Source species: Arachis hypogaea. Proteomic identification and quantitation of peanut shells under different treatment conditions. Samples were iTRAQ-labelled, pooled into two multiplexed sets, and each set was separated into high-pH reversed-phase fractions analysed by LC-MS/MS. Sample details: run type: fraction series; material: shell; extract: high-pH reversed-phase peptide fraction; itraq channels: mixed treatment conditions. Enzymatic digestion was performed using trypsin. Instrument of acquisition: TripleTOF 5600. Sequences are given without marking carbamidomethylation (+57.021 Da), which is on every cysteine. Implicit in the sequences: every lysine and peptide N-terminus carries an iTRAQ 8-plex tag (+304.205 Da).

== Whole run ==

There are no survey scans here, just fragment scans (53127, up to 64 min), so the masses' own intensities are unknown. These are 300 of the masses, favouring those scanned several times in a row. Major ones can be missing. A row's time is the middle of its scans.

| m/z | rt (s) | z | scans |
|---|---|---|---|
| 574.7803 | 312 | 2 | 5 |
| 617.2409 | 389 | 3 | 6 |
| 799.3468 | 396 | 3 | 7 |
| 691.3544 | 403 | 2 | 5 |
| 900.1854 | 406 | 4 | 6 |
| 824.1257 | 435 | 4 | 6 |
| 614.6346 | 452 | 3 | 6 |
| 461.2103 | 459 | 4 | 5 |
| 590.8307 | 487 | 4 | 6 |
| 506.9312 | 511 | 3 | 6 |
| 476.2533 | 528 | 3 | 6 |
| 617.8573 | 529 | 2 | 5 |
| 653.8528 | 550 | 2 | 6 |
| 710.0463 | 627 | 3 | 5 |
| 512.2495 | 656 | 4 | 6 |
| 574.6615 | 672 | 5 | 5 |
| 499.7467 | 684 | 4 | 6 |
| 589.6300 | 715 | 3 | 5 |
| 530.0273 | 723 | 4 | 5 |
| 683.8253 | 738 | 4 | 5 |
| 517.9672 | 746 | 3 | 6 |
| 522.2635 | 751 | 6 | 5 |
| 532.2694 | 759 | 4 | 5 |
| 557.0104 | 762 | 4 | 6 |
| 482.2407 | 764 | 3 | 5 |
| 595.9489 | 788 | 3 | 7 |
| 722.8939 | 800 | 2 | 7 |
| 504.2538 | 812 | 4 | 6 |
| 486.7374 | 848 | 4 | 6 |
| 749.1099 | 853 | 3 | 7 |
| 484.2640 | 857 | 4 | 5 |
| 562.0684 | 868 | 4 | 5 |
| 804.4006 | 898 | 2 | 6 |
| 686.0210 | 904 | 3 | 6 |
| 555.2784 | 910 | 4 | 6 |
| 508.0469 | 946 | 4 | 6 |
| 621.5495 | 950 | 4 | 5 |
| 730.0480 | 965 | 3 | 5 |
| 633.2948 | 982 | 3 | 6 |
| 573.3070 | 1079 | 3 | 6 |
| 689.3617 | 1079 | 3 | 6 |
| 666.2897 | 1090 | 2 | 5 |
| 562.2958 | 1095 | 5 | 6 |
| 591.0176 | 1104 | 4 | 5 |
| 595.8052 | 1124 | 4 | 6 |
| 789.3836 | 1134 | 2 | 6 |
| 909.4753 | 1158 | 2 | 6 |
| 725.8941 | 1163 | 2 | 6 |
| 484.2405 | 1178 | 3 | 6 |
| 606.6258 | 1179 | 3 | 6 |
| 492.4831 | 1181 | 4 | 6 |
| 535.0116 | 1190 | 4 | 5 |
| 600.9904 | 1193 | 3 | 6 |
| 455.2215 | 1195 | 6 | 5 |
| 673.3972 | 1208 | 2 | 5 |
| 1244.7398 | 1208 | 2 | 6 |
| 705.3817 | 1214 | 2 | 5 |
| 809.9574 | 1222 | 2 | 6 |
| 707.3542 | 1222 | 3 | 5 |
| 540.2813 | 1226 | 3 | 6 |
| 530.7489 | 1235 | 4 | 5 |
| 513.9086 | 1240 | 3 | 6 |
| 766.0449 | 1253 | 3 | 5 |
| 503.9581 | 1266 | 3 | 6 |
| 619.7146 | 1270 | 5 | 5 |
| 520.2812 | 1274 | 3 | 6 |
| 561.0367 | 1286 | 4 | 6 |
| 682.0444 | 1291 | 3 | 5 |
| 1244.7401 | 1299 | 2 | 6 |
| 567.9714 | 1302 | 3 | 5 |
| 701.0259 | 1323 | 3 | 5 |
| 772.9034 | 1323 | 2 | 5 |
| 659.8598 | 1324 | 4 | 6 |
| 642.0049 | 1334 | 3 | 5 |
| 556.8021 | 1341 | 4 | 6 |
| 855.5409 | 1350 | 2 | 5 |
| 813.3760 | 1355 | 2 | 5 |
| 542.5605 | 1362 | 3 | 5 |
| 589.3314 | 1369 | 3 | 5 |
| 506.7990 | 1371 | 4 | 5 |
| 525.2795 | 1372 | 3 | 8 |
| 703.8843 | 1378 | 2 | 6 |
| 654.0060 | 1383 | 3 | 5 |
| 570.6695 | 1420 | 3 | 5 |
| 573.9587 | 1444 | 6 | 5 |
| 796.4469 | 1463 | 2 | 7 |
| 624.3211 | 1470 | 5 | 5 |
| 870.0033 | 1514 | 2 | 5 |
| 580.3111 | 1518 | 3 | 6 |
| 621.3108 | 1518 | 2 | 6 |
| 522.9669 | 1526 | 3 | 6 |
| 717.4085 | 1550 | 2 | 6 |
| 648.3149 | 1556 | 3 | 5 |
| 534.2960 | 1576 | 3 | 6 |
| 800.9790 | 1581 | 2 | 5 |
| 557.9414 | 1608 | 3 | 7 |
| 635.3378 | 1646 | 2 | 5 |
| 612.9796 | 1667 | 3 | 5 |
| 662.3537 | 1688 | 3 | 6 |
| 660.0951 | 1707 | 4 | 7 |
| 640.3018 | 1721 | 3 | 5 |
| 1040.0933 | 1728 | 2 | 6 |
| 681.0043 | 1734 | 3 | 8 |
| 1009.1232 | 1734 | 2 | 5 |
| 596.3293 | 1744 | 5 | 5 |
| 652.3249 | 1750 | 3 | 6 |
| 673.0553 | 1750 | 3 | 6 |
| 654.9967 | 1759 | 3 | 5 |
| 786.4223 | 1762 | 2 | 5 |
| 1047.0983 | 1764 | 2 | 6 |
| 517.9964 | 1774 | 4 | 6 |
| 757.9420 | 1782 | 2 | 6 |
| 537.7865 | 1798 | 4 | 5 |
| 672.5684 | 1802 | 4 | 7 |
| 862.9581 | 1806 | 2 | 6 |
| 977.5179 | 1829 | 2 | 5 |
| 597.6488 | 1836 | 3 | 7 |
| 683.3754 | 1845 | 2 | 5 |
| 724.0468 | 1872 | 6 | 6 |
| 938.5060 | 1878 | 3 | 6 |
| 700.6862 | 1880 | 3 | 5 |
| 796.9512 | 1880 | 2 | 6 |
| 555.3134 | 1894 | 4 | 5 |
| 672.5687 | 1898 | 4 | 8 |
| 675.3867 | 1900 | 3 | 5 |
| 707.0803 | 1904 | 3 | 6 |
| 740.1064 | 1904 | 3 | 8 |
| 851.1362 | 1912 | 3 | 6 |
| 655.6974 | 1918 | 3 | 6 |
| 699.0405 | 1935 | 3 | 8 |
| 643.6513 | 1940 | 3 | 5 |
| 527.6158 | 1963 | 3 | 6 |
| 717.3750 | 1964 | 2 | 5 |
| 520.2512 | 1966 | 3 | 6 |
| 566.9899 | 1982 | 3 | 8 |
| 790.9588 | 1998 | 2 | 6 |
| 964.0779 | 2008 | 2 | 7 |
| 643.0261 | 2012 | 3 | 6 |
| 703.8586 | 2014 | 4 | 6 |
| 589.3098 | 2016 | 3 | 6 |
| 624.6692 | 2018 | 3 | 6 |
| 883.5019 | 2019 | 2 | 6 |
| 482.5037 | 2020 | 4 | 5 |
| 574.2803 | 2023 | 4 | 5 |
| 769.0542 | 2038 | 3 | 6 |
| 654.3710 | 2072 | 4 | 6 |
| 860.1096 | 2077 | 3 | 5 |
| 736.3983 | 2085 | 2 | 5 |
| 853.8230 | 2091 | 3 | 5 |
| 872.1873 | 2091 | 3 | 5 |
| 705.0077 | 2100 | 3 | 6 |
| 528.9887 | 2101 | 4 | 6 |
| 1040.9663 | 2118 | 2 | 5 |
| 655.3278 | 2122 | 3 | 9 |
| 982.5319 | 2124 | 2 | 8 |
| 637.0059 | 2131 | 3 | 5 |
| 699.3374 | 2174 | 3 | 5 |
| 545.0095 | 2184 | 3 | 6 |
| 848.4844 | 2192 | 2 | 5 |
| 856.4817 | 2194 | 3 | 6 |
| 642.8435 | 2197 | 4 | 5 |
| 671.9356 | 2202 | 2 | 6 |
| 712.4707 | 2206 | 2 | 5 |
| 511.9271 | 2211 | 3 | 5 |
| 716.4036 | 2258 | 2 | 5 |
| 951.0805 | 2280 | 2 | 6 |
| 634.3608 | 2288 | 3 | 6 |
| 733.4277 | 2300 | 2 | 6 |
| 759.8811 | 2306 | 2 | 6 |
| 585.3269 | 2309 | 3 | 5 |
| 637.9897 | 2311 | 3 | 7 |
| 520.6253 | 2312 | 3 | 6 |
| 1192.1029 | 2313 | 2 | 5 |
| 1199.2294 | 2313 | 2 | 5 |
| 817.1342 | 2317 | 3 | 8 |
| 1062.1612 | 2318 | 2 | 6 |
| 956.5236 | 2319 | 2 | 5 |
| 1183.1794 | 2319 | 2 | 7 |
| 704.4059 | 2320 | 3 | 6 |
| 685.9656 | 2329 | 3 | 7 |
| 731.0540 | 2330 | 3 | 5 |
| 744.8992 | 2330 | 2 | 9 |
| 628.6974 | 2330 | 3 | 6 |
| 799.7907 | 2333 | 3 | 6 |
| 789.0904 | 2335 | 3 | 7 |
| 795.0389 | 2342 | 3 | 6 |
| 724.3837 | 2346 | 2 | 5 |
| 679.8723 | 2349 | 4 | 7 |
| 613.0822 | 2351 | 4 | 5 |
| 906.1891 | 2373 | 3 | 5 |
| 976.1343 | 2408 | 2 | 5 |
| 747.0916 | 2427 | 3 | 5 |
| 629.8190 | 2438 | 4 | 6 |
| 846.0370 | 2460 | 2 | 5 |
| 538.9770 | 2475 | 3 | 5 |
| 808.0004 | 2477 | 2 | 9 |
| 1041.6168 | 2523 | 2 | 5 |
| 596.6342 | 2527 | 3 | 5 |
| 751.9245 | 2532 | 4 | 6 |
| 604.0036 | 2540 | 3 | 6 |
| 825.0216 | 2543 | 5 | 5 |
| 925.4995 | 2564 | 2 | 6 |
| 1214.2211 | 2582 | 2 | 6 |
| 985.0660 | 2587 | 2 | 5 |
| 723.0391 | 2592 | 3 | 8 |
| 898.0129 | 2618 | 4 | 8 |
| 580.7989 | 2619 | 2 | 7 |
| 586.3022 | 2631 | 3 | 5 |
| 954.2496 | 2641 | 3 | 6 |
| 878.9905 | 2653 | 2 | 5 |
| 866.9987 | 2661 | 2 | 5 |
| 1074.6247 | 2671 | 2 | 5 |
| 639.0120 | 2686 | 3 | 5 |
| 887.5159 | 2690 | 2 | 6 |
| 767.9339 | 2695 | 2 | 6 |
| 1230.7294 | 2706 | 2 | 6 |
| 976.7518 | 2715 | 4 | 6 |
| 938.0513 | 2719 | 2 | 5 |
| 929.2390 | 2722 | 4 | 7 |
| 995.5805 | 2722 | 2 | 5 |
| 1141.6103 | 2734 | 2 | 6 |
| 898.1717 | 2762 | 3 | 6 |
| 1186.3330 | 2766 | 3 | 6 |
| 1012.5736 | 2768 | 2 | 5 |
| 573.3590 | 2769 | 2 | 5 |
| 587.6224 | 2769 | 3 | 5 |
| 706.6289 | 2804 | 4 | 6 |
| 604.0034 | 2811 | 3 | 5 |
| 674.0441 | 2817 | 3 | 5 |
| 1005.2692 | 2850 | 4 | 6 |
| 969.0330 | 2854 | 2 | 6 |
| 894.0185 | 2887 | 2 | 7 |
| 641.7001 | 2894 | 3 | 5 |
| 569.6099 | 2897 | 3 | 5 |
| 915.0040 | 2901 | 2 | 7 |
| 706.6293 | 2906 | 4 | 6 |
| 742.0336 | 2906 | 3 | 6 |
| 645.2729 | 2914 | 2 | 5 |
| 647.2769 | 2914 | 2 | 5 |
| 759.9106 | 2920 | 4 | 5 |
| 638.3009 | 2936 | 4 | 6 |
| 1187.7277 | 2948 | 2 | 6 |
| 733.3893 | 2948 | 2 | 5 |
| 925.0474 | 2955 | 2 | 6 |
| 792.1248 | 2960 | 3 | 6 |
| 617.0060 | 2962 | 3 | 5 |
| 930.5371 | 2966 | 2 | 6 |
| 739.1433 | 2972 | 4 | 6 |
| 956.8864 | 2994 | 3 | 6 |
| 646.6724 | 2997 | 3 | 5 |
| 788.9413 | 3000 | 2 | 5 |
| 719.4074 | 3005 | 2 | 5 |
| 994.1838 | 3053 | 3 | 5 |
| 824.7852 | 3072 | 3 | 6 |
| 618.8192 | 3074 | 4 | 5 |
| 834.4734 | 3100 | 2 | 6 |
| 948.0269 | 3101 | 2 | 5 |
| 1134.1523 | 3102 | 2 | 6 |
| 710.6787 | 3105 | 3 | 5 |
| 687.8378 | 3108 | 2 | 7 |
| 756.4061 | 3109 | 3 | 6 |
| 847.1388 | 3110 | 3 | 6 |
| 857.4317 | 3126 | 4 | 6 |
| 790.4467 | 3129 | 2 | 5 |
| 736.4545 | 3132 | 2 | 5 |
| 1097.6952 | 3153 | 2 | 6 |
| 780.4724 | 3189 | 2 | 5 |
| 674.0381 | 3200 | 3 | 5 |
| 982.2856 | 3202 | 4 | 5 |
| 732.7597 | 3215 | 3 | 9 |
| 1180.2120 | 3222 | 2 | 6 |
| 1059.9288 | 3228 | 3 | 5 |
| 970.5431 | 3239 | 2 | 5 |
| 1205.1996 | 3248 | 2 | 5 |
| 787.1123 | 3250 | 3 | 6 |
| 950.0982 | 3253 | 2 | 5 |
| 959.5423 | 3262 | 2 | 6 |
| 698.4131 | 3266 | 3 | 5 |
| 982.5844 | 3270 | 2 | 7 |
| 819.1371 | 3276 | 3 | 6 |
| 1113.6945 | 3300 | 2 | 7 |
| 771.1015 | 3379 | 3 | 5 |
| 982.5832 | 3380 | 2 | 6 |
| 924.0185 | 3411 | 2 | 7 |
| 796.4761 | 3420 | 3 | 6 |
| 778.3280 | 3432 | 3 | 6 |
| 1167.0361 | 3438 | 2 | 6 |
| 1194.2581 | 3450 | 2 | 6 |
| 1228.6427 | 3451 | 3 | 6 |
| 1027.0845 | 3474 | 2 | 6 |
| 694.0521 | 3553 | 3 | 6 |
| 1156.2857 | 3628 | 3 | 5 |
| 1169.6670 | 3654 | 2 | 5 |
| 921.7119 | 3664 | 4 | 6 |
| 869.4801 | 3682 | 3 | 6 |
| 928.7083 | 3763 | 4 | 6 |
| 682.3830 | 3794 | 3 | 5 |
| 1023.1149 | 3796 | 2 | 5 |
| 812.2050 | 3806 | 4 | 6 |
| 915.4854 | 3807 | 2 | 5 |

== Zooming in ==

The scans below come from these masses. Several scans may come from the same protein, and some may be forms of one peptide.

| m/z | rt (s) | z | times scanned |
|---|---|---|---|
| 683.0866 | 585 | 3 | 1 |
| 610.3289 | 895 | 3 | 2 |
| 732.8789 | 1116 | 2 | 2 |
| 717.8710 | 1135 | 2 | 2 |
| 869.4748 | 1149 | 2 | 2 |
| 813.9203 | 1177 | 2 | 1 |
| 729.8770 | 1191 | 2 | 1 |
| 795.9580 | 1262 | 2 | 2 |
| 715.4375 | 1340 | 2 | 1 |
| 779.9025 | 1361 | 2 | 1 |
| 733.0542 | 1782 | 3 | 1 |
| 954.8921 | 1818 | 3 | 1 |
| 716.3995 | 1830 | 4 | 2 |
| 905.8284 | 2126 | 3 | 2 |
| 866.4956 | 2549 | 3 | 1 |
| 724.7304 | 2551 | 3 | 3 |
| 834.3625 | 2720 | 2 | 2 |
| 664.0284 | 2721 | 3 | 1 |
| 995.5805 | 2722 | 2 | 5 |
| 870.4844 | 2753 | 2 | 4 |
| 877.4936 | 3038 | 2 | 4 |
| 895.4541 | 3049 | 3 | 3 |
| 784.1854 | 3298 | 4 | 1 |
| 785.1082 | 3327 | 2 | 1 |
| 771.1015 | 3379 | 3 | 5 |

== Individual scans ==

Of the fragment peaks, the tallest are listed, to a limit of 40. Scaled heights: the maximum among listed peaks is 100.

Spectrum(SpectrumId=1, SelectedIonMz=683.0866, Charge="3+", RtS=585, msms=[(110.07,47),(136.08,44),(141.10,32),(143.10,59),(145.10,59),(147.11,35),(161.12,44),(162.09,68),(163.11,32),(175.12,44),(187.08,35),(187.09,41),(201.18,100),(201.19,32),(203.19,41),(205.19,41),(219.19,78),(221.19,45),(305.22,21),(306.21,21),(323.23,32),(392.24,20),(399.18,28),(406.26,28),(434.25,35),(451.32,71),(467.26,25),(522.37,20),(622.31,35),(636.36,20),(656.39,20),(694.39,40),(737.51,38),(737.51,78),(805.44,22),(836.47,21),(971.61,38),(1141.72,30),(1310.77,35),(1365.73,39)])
Candidate: KPHLGLVGDAK (95%)
Protein: a variant or close relative of 2-hydroxyacyl-CoA lyase (Ahy_B05g074426, A0A444YYV3)
Annotation:
m/z 110.07: imm(H)
m/z 451.32: y1
m/z 694.39: y4
m/z 737.51: b1
m/z 971.61: b3
m/z 1141.72: b5
m/z 1310.77: y10

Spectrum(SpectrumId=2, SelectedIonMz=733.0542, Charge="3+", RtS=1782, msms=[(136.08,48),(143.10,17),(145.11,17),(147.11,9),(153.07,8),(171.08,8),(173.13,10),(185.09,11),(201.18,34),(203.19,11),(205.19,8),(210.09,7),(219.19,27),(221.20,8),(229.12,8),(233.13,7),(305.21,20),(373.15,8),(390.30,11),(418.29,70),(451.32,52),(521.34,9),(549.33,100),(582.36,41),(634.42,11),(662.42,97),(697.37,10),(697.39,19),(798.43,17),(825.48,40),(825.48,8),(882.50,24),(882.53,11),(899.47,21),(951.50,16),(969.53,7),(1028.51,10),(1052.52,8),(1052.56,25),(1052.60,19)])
Candidate: IMLYGSTVETTDMK (99%)
Protein: PITH domain-containing protein (Ahy_A09g044134, A0A445BJK4)
Annotation:
m/z 136.08: imm(Y)
m/z 229.12: int. VE
m/z 305.21: whole tag
m/z 390.30: a1
m/z 418.29: b1
m/z 451.32: y1
m/z 521.34: a2
m/z 549.33: b2
m/z 582.36: y2
m/z 634.42: a3
m/z 662.42: b3
m/z 697.39: y3
m/z 798.43: y4
m/z 825.48: b4
m/z 882.50: b5
m/z 899.47: y5
m/z 969.53: b6
m/z 1028.51: y6
m/z 1052.56: b7-H2O

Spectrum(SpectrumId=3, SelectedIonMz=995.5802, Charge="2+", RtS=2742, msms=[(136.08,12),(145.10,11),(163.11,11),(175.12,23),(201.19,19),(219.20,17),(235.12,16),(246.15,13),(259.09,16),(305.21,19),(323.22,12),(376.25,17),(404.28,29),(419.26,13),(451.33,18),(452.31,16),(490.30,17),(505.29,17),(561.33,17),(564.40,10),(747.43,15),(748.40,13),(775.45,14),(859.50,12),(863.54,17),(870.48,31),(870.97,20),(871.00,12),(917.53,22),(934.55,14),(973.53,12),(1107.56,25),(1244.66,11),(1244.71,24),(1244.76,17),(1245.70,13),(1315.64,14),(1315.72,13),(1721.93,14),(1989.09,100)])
Candidate: NAATLIEDGTLAELVR (90%)
Protein: Xylose isomerase (Ahy_B03g064806, A0A445A0D9)
Annotation:
m/z 175.12: y1
m/z 305.21: whole tag
m/z 419.26: b1
m/z 490.30: b2
m/z 561.33: b3
m/z 775.45: b5
m/z 973.53: y9

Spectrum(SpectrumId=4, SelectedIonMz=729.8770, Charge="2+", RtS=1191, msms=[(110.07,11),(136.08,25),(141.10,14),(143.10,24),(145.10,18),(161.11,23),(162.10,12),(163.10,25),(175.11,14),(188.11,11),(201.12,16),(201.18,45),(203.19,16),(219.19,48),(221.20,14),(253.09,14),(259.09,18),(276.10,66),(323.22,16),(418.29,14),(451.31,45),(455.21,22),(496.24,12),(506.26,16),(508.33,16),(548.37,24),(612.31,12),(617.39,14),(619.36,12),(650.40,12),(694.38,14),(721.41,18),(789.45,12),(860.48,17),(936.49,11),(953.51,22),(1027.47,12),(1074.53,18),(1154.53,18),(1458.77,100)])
Candidate: no confident match

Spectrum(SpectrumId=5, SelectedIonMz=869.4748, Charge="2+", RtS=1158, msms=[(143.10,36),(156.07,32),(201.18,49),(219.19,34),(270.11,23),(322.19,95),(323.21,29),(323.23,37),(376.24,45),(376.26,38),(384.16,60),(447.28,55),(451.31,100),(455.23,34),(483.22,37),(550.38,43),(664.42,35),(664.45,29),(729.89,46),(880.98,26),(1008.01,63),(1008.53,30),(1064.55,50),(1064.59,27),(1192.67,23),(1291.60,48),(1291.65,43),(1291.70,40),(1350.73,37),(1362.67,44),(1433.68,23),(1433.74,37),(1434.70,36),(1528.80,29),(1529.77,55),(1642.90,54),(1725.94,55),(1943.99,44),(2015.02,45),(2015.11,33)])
Candidate: AAPVTGFQQPDFR (90%)
Protein: Protein SIEVE ELEMENT OCCLUSION B (Ahy_B09g097957, A0A444XQB3)
Annotation:
m/z 322.19: y2
m/z 1291.65: y11
m/z 1362.67: y12

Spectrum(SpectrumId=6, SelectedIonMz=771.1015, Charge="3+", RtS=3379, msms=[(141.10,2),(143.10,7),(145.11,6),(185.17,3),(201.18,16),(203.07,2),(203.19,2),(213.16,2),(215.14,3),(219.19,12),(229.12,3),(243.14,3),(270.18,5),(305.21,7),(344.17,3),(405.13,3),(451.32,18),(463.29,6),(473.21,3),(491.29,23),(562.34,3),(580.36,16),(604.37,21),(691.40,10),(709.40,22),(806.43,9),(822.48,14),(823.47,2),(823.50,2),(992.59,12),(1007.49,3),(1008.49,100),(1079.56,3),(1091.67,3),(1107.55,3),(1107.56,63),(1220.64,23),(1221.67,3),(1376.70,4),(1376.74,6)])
Candidate: WISDSDVIVGILEEK (99%)
Protein: Glutathione S-transferase (Ahy_B09g099553, A0A444XU46)
Annotation:
m/z 185.17: int. VI-CO
m/z 213.16: int. VI
m/z 270.18: int. IVG
m/z 305.21: whole tag
m/z 405.13: int. SDSD
m/z 451.32: y1
m/z 463.29: a1
m/z 491.29: b1
m/z 562.34: y2-H2O
m/z 580.36: y2
m/z 604.37: b2
m/z 691.40: y3-H2O
m/z 709.40: y3
m/z 806.43: b4
m/z 822.48: y4
m/z 992.59: y6
m/z 1008.49: b6
m/z 1079.56: a7
m/z 1091.67: y7
m/z 1107.56: b7
m/z 1220.64: b8
m/z 1376.74: b10

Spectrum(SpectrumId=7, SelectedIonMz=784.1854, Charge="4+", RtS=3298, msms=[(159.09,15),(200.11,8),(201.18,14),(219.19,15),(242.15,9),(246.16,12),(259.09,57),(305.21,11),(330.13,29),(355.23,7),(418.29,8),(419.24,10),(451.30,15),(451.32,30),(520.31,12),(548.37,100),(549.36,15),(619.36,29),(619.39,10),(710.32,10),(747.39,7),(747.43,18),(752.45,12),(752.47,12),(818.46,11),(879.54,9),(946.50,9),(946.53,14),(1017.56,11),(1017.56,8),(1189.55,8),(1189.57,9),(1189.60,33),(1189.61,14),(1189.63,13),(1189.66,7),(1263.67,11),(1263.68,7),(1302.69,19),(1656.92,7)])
Candidate: NTVQAQAGDIIQILTPGGGGWGFPK (99%)
Protein: 5-oxoprolinase (Ahy_B10g101217, A0A444WYV4)
Annotation:
m/z 159.09: imm(W)
m/z 242.15: int. IQ
m/z 305.21: whole tag
m/z 355.23: int. IIQ
m/z 451.32: y1
m/z 520.31: b2
m/z 548.37: y2
m/z 747.43: b4
m/z 752.47: y4
m/z 818.46: b5
m/z 946.53: b6
m/z 1017.56: b7
m/z 1189.61: b9
m/z 1263.68: y10
m/z 1302.69: b10
m/z 1656.92: b13

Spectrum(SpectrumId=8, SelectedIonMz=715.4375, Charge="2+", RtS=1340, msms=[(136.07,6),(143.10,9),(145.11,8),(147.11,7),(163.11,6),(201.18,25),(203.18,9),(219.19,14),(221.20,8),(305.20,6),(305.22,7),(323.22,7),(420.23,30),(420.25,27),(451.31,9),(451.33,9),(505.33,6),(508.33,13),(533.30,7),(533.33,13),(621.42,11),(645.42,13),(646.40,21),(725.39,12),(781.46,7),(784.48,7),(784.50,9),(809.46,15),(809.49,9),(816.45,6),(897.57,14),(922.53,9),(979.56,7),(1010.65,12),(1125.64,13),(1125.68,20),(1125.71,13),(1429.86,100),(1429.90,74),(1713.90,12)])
Candidate: DLLYIGK (95%)
Protein: 5-oxoprolinase (Ahy_B10g101217, A0A444WYV4)
Annotation:
m/z 136.07: imm(Y)
m/z 420.23: b1
m/z 451.31: y1
m/z 505.33: a2
m/z 508.33: y2
m/z 621.42: y3
m/z 646.40: b3
m/z 784.48: y4
m/z 809.46: b4
m/z 897.57: y5
m/z 922.53: b5
m/z 979.56: b6
m/z 1010.65: y6
m/z 1429.86: parent

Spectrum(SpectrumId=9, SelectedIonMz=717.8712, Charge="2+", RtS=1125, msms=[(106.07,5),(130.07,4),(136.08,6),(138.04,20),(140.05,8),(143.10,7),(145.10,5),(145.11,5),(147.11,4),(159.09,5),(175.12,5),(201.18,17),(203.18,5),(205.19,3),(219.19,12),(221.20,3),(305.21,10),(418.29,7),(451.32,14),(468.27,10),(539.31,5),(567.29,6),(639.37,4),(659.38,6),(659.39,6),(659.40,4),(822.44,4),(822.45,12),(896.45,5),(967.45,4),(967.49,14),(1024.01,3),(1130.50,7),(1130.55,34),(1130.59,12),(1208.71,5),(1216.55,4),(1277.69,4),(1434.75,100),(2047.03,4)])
Candidate: YALSESFSAR (90%)
Protein: 2-hydroxyacyl-CoA lyase (Ahy_B05g074426, A0A444YYV3)
Annotation:
m/z 136.08: imm(Y)
m/z 175.12: y1
m/z 305.21: whole tag
m/z 468.27: b1
m/z 539.31: b2
m/z 567.29: y5
m/z 896.45: y8
m/z 967.49: y9

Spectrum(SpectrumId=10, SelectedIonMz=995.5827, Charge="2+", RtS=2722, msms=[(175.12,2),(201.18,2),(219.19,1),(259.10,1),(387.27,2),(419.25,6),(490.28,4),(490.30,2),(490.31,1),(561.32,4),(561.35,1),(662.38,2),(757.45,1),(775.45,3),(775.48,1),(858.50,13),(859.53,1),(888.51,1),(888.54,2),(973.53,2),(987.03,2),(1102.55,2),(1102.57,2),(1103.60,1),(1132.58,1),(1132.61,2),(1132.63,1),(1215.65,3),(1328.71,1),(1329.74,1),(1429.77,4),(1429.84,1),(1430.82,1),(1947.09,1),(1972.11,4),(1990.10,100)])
The same precursor as scan 3 and at about the same time. The peaks in common include that scan's b1, b2, b3, y1 and y9.
Candidate: NAATLIEDGTLAELVR (99%)
Protein: Xylose isomerase (Ahy_B03g064806, A0A445A0D9)
Annotation:
m/z 175.12: y1
m/z 387.27: y3
m/z 419.25: b1
m/z 490.30: b2
m/z 561.32: b3
m/z 662.38: b4
m/z 757.45: b5-H2O
m/z 858.50: y8
m/z 888.54: b6
m/z 973.53: y9
m/z 987.03: parent-NH3^2
m/z 1102.57: y10
m/z 1132.61: b8
m/z 1215.65: y11
m/z 1429.77: y13
m/z 1990.10: parent

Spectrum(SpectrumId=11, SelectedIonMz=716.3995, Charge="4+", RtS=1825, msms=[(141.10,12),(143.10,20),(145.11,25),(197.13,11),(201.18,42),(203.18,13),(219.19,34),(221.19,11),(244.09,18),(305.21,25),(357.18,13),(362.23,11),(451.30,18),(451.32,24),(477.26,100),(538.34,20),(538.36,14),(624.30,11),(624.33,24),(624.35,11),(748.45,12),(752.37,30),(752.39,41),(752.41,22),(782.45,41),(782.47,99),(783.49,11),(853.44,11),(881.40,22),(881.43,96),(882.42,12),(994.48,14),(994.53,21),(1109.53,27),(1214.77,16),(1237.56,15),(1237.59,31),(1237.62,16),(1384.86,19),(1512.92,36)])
Candidate: GDFQELDQIQAVKPFSK (99%)
Protein: 2-hydroxyacyl-CoA lyase (Ahy_B05g074426, A0A444YYV3)
Annotation:
m/z 244.09: int. DQ
m/z 305.21: whole tag
m/z 357.18: int. LDQ
m/z 362.23: b1
m/z 451.32: y1
m/z 477.26: b2
m/z 624.33: b3
m/z 748.45: y8-NH3^2
m/z 752.39: b4
m/z 782.47: y4
m/z 853.44: a5
m/z 881.43: b5
m/z 994.53: b6
m/z 1109.53: b7
m/z 1214.77: y5
m/z 1237.59: b8
m/z 1384.86: y7
m/z 1512.92: y8

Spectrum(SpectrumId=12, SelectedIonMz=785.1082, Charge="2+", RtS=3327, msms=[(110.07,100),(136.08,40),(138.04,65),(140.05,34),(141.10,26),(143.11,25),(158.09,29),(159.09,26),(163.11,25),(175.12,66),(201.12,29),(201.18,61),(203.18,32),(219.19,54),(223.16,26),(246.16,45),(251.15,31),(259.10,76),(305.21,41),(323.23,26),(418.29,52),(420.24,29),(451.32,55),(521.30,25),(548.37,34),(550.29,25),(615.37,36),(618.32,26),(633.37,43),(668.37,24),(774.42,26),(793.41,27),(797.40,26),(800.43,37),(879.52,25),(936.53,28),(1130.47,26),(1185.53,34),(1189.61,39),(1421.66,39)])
Candidate: not identified

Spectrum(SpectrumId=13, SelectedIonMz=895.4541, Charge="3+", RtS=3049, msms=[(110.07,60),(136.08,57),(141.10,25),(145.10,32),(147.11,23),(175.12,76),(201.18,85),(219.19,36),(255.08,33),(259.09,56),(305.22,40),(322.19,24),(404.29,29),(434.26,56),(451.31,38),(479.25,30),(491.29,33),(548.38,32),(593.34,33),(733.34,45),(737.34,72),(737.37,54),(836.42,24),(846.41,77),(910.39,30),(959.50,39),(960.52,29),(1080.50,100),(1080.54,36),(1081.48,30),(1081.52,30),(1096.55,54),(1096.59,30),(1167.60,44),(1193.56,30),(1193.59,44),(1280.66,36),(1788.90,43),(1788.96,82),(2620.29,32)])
Candidate: ESTDVEDLFIAHIIGM[Oxidation]DTMAR (50%) / ESTDVEDLFIAHIIGMDTM[Oxidation]AR (40%)
The doubt is over which residue is modified.
Protein: Xylose isomerase (Ahy_B03g064806, A0A445A0D9)
Annotation (first sequence):
m/z 110.07: imm(H)
m/z 175.12: y1
m/z 322.19: int. IAH
m/z 434.26: b1
m/z 737.37: b4
m/z 836.42: b5
m/z 910.39: y8
m/z 959.50: y9-CH4SO
m/z 1080.50: b7
m/z 1167.60: y11-CH4SO
m/z 1193.59: b8

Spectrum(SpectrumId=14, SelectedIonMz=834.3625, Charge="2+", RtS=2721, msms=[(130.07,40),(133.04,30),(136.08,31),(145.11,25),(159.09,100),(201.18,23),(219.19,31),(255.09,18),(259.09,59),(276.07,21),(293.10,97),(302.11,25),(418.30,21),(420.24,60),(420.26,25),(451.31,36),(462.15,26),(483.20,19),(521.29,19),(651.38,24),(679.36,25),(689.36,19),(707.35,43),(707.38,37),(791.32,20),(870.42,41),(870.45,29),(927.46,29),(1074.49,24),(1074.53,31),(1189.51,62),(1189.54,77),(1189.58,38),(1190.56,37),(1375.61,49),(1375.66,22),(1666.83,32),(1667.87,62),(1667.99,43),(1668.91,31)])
Candidate: DTWYGFDWCN (99%)
Protein: Embryo-specific protein (DS421_19g675110, A0A6B9VHD9)
Annotation:
m/z 133.04: imm(C(cam))
m/z 159.09: imm(W)
m/z 293.10: y2
m/z 420.24: b1
m/z 462.15: y3-NH3
m/z 521.29: b2
m/z 679.36: a3
m/z 689.36: b3-H2O
m/z 707.38: b3
m/z 870.42: b4
m/z 927.46: b5
m/z 1074.53: b6
m/z 1189.54: b7
m/z 1375.61: b8

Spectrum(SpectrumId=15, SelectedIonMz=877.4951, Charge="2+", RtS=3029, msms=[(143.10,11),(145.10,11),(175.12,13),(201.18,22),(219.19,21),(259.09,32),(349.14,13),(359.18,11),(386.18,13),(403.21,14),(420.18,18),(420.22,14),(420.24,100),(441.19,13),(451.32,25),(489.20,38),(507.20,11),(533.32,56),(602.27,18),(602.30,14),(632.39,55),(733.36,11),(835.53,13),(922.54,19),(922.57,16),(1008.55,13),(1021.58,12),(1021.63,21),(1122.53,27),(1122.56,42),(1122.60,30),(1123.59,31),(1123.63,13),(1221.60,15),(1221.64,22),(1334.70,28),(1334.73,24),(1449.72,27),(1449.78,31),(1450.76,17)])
Candidate: DIVPFNFLTPMR (90%)
Protein: a variant or close relative of 2-hydroxyacyl-CoA lyase (Ahy_B05g074426, A0A444YYV3)
Annotation:
m/z 175.12: y1
m/z 386.18: y3-NH3
m/z 403.21: y3
m/z 420.24: b1
m/z 533.32: b2
m/z 632.39: b3
m/z 1122.56: y9
m/z 1221.64: y10
m/z 1334.73: y11

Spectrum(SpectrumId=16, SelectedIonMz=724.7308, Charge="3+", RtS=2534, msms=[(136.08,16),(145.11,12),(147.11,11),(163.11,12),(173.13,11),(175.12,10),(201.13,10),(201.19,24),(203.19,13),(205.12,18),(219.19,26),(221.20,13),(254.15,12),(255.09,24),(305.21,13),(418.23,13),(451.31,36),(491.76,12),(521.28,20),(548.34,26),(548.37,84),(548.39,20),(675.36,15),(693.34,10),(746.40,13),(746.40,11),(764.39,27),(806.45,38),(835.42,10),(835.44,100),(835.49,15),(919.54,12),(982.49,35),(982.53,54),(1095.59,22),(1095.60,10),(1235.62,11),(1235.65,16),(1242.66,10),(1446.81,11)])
Candidate: TDATAAFLASLEEPK (99%)
Protein: Uncharacterized protein (Ahy_B06g080848, A0A444YJA2)
Annotation:
m/z 305.21: whole tag
m/z 451.31: y1
m/z 521.28: b2
m/z 548.37: y2
m/z 675.36: b4-H2O
m/z 746.40: b5-H2O
m/z 764.39: b5
m/z 806.45: y4
m/z 835.44: b6
m/z 919.54: y5
m/z 982.53: b7
m/z 1095.60: b8
m/z 1235.65: b10-H2O

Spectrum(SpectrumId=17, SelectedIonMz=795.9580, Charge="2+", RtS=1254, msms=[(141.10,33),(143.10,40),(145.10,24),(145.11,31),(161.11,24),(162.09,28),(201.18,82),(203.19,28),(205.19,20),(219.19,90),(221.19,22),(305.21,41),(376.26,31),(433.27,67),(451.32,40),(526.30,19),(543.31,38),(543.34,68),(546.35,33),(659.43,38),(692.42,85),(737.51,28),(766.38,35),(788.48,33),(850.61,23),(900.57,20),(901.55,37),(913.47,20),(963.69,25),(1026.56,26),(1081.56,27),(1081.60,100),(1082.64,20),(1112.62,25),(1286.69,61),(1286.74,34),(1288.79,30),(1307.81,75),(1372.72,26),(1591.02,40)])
Candidate: ANFEFINK (90%)
Protein: Xylose isomerase (Ahy_B03g064806, A0A445A0D9)
Annotation:
m/z 305.21: whole tag
m/z 451.32: y1
m/z 913.47: b5
m/z 1026.56: b6

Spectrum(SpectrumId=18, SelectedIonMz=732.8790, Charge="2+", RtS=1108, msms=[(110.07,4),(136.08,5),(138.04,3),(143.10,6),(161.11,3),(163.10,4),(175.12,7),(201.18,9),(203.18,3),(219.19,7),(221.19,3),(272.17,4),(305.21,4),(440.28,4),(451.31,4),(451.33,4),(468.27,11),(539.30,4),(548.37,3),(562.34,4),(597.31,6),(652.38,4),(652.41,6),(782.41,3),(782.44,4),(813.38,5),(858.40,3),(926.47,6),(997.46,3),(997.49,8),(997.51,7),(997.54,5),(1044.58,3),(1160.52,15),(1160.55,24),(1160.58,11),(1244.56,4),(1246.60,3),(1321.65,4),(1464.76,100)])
Candidate: YALSESFSTR (99%)
Protein: a variant or close relative of 2-hydroxyacyl-CoA lyase (Ahy_B05g074426, A0A444YYV3)
Annotation:
m/z 136.08: imm(Y)
m/z 175.12: y1
m/z 440.28: a1
m/z 468.27: b1
m/z 597.31: y5
m/z 652.41: b3
m/z 813.38: y7
m/z 926.47: y8
m/z 997.49: y9
m/z 1464.76: parent

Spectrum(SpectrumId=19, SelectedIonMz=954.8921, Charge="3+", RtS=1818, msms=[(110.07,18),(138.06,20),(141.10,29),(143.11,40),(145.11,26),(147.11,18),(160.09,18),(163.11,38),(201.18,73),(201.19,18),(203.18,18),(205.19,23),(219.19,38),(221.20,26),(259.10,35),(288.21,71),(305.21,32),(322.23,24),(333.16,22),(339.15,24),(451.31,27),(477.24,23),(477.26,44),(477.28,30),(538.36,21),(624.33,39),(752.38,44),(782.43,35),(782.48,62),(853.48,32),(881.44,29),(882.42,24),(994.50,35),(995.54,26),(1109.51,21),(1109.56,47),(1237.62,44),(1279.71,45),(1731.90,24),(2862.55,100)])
Same neutral mass as scan 11, at another charge and at about the same time. The peaks in common include scan 11's b2, b3, b4, b5, b6, b8, y1 and y4.
Candidate: GDFQELDQIQAVKPFSK (99%)
Protein: 2-hydroxyacyl-CoA lyase (Ahy_B05g074426, A0A444YYV3)
Annotation:
m/z 451.31: y1
m/z 477.26: b2
m/z 538.36: y2
m/z 624.33: b3
m/z 752.38: b4
m/z 782.48: y4
m/z 881.44: b5
m/z 994.50: b6
m/z 1109.56: b7
m/z 1237.62: b8

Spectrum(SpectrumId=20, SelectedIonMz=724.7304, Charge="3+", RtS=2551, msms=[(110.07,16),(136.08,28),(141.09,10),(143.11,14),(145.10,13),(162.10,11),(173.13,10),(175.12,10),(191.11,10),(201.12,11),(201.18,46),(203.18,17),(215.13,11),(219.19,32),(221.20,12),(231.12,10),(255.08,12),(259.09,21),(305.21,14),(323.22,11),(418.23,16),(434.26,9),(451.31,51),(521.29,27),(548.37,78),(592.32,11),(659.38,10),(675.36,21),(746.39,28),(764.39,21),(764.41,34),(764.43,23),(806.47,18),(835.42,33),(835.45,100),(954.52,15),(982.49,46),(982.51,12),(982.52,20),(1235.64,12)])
Same precursor as scan 16 and at about the same time. Shared peaks include scan 16's b2, b5, b6, b7, y1 and y2.
Candidate: TDATAAFLASLEEPK (99%)
Protein: Uncharacterized protein (Ahy_B06g080848, A0A444YJA2)
Annotation:
m/z 259.09: int. EE
m/z 451.31: y1
m/z 521.29: b2
m/z 548.37: y2
m/z 592.32: b3
m/z 675.36: b4-H2O
m/z 746.39: b5-H2O
m/z 764.41: b5
m/z 806.47: y4
m/z 835.45: b6
m/z 954.52: a7
m/z 982.51: b7
m/z 1235.64: b10-H2O

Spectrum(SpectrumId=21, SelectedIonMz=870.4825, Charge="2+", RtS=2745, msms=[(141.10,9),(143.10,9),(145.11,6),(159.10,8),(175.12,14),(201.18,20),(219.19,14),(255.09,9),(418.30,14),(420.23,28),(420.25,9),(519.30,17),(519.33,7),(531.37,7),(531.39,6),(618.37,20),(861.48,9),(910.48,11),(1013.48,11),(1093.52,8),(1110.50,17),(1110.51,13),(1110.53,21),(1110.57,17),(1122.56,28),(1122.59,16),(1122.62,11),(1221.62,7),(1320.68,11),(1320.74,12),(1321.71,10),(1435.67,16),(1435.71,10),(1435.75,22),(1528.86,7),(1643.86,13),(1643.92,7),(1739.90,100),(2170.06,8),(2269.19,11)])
Candidate: DVVPFNFLTPMR (90%)
Protein: 2-hydroxyacyl-CoA lyase (Ahy_B05g074426, A0A444YYV3)
Annotation:
m/z 175.12: y1
m/z 420.25: b1
m/z 519.30: b2
m/z 618.37: b3
m/z 861.48: parent-H2O^2
m/z 1122.59: y9
m/z 1320.74: b9-NH3

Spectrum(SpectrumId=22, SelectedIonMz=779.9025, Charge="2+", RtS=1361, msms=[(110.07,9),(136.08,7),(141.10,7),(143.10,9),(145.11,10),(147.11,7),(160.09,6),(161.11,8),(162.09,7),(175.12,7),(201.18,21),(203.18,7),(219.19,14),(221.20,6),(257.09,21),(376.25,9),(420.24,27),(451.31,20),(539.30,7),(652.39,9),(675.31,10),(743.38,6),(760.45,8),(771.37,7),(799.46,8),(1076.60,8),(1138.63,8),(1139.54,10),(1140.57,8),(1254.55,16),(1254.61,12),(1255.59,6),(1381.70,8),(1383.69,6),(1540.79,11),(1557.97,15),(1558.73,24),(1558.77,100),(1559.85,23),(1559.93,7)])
Candidate: DFGFIHYAER (60%) / none of these (40%)
Protein: RRM domain-containing protein (Ahy_A06g027727, A0A445CPK1), if the peptide is right
Annotation:
m/z 110.07: imm(H)
m/z 136.08: imm(Y)
m/z 420.24: b1
m/z 675.31: y5
m/z 771.37: y6-NH3

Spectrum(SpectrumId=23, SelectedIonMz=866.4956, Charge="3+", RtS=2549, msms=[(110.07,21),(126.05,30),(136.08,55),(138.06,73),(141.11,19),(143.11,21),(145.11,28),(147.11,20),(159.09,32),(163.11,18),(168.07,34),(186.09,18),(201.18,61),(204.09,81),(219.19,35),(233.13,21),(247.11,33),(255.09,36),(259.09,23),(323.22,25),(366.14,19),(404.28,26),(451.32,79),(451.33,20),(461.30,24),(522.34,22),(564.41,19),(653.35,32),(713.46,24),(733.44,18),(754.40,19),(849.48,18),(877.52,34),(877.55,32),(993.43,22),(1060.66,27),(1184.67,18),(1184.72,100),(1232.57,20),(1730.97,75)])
Candidate: not identified

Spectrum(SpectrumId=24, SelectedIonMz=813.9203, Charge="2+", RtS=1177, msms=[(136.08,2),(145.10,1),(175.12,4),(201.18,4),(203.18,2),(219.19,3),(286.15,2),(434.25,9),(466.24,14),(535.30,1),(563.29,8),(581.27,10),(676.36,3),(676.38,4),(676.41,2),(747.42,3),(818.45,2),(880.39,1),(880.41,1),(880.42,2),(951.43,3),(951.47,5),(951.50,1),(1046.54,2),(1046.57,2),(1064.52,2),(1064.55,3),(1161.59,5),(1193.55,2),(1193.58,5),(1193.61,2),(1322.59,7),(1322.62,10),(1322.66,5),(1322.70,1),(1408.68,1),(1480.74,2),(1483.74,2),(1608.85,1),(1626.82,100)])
Candidate: EEIAALDDYQR (99%)
Protein: Protein SIEVE ELEMENT OCCLUSION B (Ahy_B09g097957, A0A444XQB3)
Annotation:
m/z 136.08: imm(Y)
m/z 175.12: y1
m/z 286.15: y2-NH3
m/z 434.25: b1
m/z 466.24: y3
m/z 535.30: a2
m/z 563.29: b2
m/z 581.27: y4
m/z 676.38: b3
m/z 747.42: b4
m/z 818.45: b5
m/z 880.42: y7
m/z 951.47: y8
m/z 1046.54: y9-H2O
m/z 1046.57: b7
m/z 1064.55: y9
m/z 1161.59: b8
m/z 1193.58: y10
m/z 1626.82: parent

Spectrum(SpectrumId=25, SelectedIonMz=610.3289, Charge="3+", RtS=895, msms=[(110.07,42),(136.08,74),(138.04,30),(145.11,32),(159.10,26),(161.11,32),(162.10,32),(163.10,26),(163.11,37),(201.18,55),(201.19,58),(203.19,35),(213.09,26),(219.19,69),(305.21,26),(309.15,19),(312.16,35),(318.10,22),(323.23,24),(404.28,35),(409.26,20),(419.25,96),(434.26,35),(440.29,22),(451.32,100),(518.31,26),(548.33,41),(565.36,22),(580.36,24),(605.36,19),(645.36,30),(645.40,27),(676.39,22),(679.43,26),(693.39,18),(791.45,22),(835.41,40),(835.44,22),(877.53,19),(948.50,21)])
Candidate: unassigned

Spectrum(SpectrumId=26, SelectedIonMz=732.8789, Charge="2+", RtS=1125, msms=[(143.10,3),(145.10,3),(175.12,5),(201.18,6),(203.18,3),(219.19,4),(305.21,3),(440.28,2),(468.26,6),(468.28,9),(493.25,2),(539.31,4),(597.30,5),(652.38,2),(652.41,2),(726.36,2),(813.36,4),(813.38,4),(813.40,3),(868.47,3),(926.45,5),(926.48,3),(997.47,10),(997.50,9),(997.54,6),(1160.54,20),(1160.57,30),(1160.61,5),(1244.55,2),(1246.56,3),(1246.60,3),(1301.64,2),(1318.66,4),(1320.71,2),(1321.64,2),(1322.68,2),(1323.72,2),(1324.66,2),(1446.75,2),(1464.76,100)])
The same precursor as scan 18 and at about the same time. The peaks in common include scan 18's b1, b3, y1, y5, y7, y8 and y9.
Candidate: YALSESFSTR (99%)
Protein: a variant or close relative of 2-hydroxyacyl-CoA lyase (Ahy_B05g074426, A0A444YYV3)
Annotation:
m/z 175.12: y1
m/z 440.28: a1
m/z 468.28: b1
m/z 493.25: y4-NH3
m/z 539.31: b2
m/z 597.30: y5
m/z 652.41: b3
m/z 726.36: y6
m/z 813.38: y7
m/z 868.47: b5
m/z 926.45: y8
m/z 997.50: y9

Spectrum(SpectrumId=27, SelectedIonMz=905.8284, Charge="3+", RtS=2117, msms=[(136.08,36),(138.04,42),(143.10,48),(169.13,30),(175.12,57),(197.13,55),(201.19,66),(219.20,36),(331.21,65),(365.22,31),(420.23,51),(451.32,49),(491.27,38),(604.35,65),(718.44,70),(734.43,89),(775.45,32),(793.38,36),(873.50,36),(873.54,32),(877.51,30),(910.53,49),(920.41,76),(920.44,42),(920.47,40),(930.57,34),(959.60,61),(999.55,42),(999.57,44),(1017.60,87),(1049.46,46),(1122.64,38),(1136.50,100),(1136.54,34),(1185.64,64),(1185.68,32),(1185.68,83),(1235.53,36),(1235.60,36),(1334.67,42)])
Candidate: DAILGVGSPAPVVVSEGANTMDVGR (90%)
Protein: 2-hydroxyacyl-CoA lyase (Ahy_B05g074426, A0A444YYV3)
Annotation:
m/z 175.12: y1
m/z 331.21: y3
m/z 365.22: int. PAPV
m/z 420.23: b1
m/z 491.27: b2
m/z 873.54: b6
m/z 920.41: y9
m/z 930.57: b7
m/z 999.57: b8-H2O
m/z 1017.60: b8
m/z 1049.46: y10
m/z 1136.50: y11
m/z 1185.68: b10

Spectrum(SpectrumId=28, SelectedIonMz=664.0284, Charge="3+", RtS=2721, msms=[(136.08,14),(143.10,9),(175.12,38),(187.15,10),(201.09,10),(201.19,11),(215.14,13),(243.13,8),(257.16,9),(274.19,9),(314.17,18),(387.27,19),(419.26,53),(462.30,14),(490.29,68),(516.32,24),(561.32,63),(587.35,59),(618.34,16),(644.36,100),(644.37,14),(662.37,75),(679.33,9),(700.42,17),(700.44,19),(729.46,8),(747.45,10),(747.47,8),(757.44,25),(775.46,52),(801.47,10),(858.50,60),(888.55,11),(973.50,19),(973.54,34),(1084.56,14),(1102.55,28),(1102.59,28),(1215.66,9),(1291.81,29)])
Same neutral mass as scan 3, at another charge and at about the same time. The peaks in common include that scan's b1, b3, b5, y1 and y9.
Candidate: NAATLIEDGTLAELVR (99%)
Protein: Xylose isomerase (Ahy_B03g064806, A0A445A0D9)
Annotation:
m/z 175.12: y1
m/z 187.15: int. TL-CO
m/z 201.09: int. AE
m/z 215.14: int. TL
m/z 257.16: y2-NH3
m/z 274.19: y2
m/z 314.17: int. LAE
m/z 387.27: y3
m/z 419.26: b1
m/z 462.30: a2
m/z 490.29: b2
m/z 516.32: y4
m/z 561.32: b3
m/z 587.35: y5
m/z 644.37: b4-H2O
m/z 662.37: b4
m/z 700.44: y6
m/z 747.47: a5
m/z 757.44: b5-H2O
m/z 775.46: b5
m/z 801.47: y7
m/z 858.50: y8
m/z 888.55: b6
m/z 973.54: y9
m/z 1084.56: y10-H2O
m/z 1102.59: y10
m/z 1215.66: y11

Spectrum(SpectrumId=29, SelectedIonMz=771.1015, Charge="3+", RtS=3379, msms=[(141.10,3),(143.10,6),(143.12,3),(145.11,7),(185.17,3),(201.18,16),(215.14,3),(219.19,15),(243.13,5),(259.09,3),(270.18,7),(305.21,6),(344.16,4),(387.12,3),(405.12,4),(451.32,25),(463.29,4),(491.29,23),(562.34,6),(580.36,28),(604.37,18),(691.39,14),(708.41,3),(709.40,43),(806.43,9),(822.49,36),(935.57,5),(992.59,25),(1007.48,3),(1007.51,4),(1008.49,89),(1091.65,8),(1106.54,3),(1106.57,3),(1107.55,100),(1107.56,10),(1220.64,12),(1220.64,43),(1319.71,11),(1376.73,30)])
Same precursor as scan 6 and at about the same time. The peaks in common include that scan's b8, b10, y1, y2, y3, y4, y6 and y7.
Candidate: WISDSDVIVGILEEK (99%)
Protein: Glutathione S-transferase (Ahy_B09g099553, A0A444XU46)
Annotation:
m/z 215.14: int. LE-CO
m/z 243.13: int. LE
m/z 259.09: int. EE
m/z 270.18: int. IVG
m/z 305.21: whole tag
m/z 405.12: int. SDSD
m/z 451.32: y1
m/z 463.29: a1
m/z 491.29: b1
m/z 562.34: y2-H2O
m/z 580.36: y2
m/z 604.37: b2
m/z 691.39: y3-H2O
m/z 709.40: y3
m/z 806.43: b4
m/z 822.49: y4
m/z 935.57: y5
m/z 992.59: y6
m/z 1008.49: b6
m/z 1091.65: y7
m/z 1107.56: b7
m/z 1220.64: b8
m/z 1319.71: b9
m/z 1376.73: b10

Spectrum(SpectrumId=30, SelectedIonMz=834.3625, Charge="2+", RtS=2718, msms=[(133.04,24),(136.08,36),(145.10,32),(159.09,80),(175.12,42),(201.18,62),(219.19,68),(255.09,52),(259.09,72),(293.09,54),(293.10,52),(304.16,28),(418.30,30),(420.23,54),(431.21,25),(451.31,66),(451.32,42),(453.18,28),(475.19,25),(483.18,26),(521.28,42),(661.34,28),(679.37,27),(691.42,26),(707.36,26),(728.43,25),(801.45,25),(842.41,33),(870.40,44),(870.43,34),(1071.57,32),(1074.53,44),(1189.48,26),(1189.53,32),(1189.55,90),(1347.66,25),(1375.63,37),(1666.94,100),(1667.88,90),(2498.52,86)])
Same precursor as scan 14 and at about the same time. The peaks in common include that scan's b1, b2, b3, b4, b6, b7 and b8.
Candidate: DTWYGFDWCN (99%)
Protein: Embryo-specific protein (DS421_19g675110, A0A6B9VHD9)
Annotation:
m/z 133.04: imm(C(cam))
m/z 136.08: imm(Y)
m/z 159.09: imm(W)
m/z 293.09: y2
m/z 420.23: b1
m/z 521.28: b2
m/z 679.37: a3
m/z 707.36: b3
m/z 870.43: b4
m/z 1074.53: b6
m/z 1189.55: b7
m/z 1375.63: b8

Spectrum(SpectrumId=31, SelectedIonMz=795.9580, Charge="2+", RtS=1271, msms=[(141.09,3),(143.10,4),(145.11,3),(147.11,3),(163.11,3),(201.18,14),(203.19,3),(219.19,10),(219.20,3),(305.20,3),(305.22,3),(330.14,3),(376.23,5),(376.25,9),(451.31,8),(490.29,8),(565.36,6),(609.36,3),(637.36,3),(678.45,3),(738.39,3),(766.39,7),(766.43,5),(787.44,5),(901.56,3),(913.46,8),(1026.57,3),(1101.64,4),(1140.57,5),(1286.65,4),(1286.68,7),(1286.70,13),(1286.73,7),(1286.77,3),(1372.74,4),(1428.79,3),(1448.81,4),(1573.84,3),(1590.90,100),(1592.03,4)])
Candidate: ANFEFINK (99%)
Protein: Xylose isomerase (Ahy_B03g064806, A0A445A0D9)
Annotation:
m/z 376.25: b1
m/z 490.29: b2
m/z 565.36: y2
m/z 609.36: a3
m/z 637.36: b3
m/z 678.45: y3
m/z 766.39: b4
m/z 787.44: parent-NH3^2
m/z 913.46: b5
m/z 1026.57: b6
m/z 1101.64: y6
m/z 1590.90: parent

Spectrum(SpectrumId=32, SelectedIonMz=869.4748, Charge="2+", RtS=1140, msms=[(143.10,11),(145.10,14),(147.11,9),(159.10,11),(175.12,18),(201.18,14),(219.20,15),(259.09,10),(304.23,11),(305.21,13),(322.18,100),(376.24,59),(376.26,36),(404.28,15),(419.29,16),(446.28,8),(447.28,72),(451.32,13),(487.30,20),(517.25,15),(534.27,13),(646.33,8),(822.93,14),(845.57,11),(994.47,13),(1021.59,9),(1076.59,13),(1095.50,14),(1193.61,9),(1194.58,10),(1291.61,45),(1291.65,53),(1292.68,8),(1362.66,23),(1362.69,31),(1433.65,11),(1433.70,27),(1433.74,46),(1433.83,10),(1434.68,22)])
Same precursor as scan 5 and at about the same time. Shared peaks include that scan's y2, y11 and y12.
Candidate: AAPVTGFQQPDFR (99%)
Protein: Protein SIEVE ELEMENT OCCLUSION B (Ahy_B09g097957, A0A444XQB3)
Annotation:
m/z 175.12: y1
m/z 322.18: y2
m/z 376.24: b1
m/z 419.29: a2
m/z 447.28: b2
m/z 517.25: y4-NH3
m/z 534.27: y4
m/z 646.33: y11^2
m/z 994.47: y8
m/z 1076.59: b8
m/z 1095.50: y9
m/z 1194.58: y10
m/z 1291.65: y11
m/z 1362.69: y12

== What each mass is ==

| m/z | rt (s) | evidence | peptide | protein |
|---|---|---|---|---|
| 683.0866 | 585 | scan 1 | KPHLGLVGDAK | a variant or close relative of 2-hydroxyacyl-CoA lyase (A0A444YYV3) |
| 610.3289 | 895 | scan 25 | not assigned | - |
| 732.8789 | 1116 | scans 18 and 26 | YALSESFSTR | a variant or close relative of 2-hydroxyacyl-CoA lyase (A0A444YYV3) |
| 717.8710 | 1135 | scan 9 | YALSESFSAR | 2-hydroxyacyl-CoA lyase (A0A444YYV3) |
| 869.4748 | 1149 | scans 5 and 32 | AAPVTGFQQPDFR | Protein SIEVE ELEMENT OCCLUSION B (A0A444XQB3) |
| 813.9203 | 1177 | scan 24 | EEIAALDDYQR | Protein SIEVE ELEMENT OCCLUSION B (A0A444XQB3) |
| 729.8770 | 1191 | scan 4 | not assigned | - |
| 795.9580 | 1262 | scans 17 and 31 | ANFEFINK | Xylose isomerase (A0A445A0D9) |
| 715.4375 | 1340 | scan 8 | DLLYIGK | 5-oxoprolinase (A0A444WYV4) |
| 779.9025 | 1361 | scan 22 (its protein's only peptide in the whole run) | DFGFIHYAER (uncertain) | RRM domain-containing protein (A0A445CPK1), if the peptide is right (rests on one peptide) |
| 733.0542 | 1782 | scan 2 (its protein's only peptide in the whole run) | IMLYGSTVETTDMK | PITH domain-containing protein (A0A445BJK4) (rests on one peptide) |
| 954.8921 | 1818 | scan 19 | GDFQELDQIQAVKPFSK | 2-hydroxyacyl-CoA lyase (A0A444YYV3) |
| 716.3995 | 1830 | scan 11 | GDFQELDQIQAVKPFSK | 2-hydroxyacyl-CoA lyase (A0A444YYV3) |
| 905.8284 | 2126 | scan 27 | DAILGVGSPAPVVVSEGANTMDVGR | 2-hydroxyacyl-CoA lyase (A0A444YYV3) |
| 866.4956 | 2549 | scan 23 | not assigned | - |
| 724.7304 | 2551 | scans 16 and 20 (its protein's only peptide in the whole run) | TDATAAFLASLEEPK | Uncharacterized protein (A0A444YJA2) (rests on one peptide) |
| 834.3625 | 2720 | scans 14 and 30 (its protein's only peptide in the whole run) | DTWYGFDWCN | Embryo-specific protein (A0A6B9VHD9) (rests on one peptide) |
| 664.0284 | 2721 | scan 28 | NAATLIEDGTLAELVR | Xylose isomerase (A0A445A0D9) |
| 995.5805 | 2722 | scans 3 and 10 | NAATLIEDGTLAELVR | Xylose isomerase (A0A445A0D9) |
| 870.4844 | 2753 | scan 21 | DVVPFNFLTPMR | 2-hydroxyacyl-CoA lyase (A0A444YYV3) |
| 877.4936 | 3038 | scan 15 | DIVPFNFLTPMR | a variant or close relative of 2-hydroxyacyl-CoA lyase (A0A444YYV3) |
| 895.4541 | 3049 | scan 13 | ESTDVEDLFIAHIIGM[Oxidation]DTMAR (site uncertain) | Xylose isomerase (A0A445A0D9) |
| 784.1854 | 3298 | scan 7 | NTVQAQAGDIIQILTPGGGGWGFPK | 5-oxoprolinase (A0A444WYV4) |
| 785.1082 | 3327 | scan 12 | not assigned | - |
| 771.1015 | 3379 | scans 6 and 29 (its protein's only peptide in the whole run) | WISDSDVIVGILEEK | Glutathione S-transferase (A0A444XU46) (rests on one peptide) |

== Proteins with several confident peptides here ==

- Scans 1, 9, 11, 15, 18, 19, 21, 26 and 27: 7 peptides of 2-hydroxyacyl-CoA lyase (Ahy_B05g074426, A0A444YYV3) or of its close relatives.
- Scans 3, 10, 13, 17, 28 and 31: 3 peptides of Xylose isomerase (Ahy_B03g064806, A0A445A0D9). These scans cover residues 125-132, 410-430 and 434-449 of its 501 residues.
- Scans 5, 24 and 32: 2 peptides of Protein SIEVE ELEMENT OCCLUSION B (Ahy_B09g097957, A0A444XQB3). These scans cover residues 63-75 and 250-260 of its 656 residues.
- Scans 7 and 8: 2 peptides of 5-oxoprolinase (Ahy_B10g101217, A0A444WYV4). These scans cover residues 108-114 and 1247-1271 of its 1271 residues.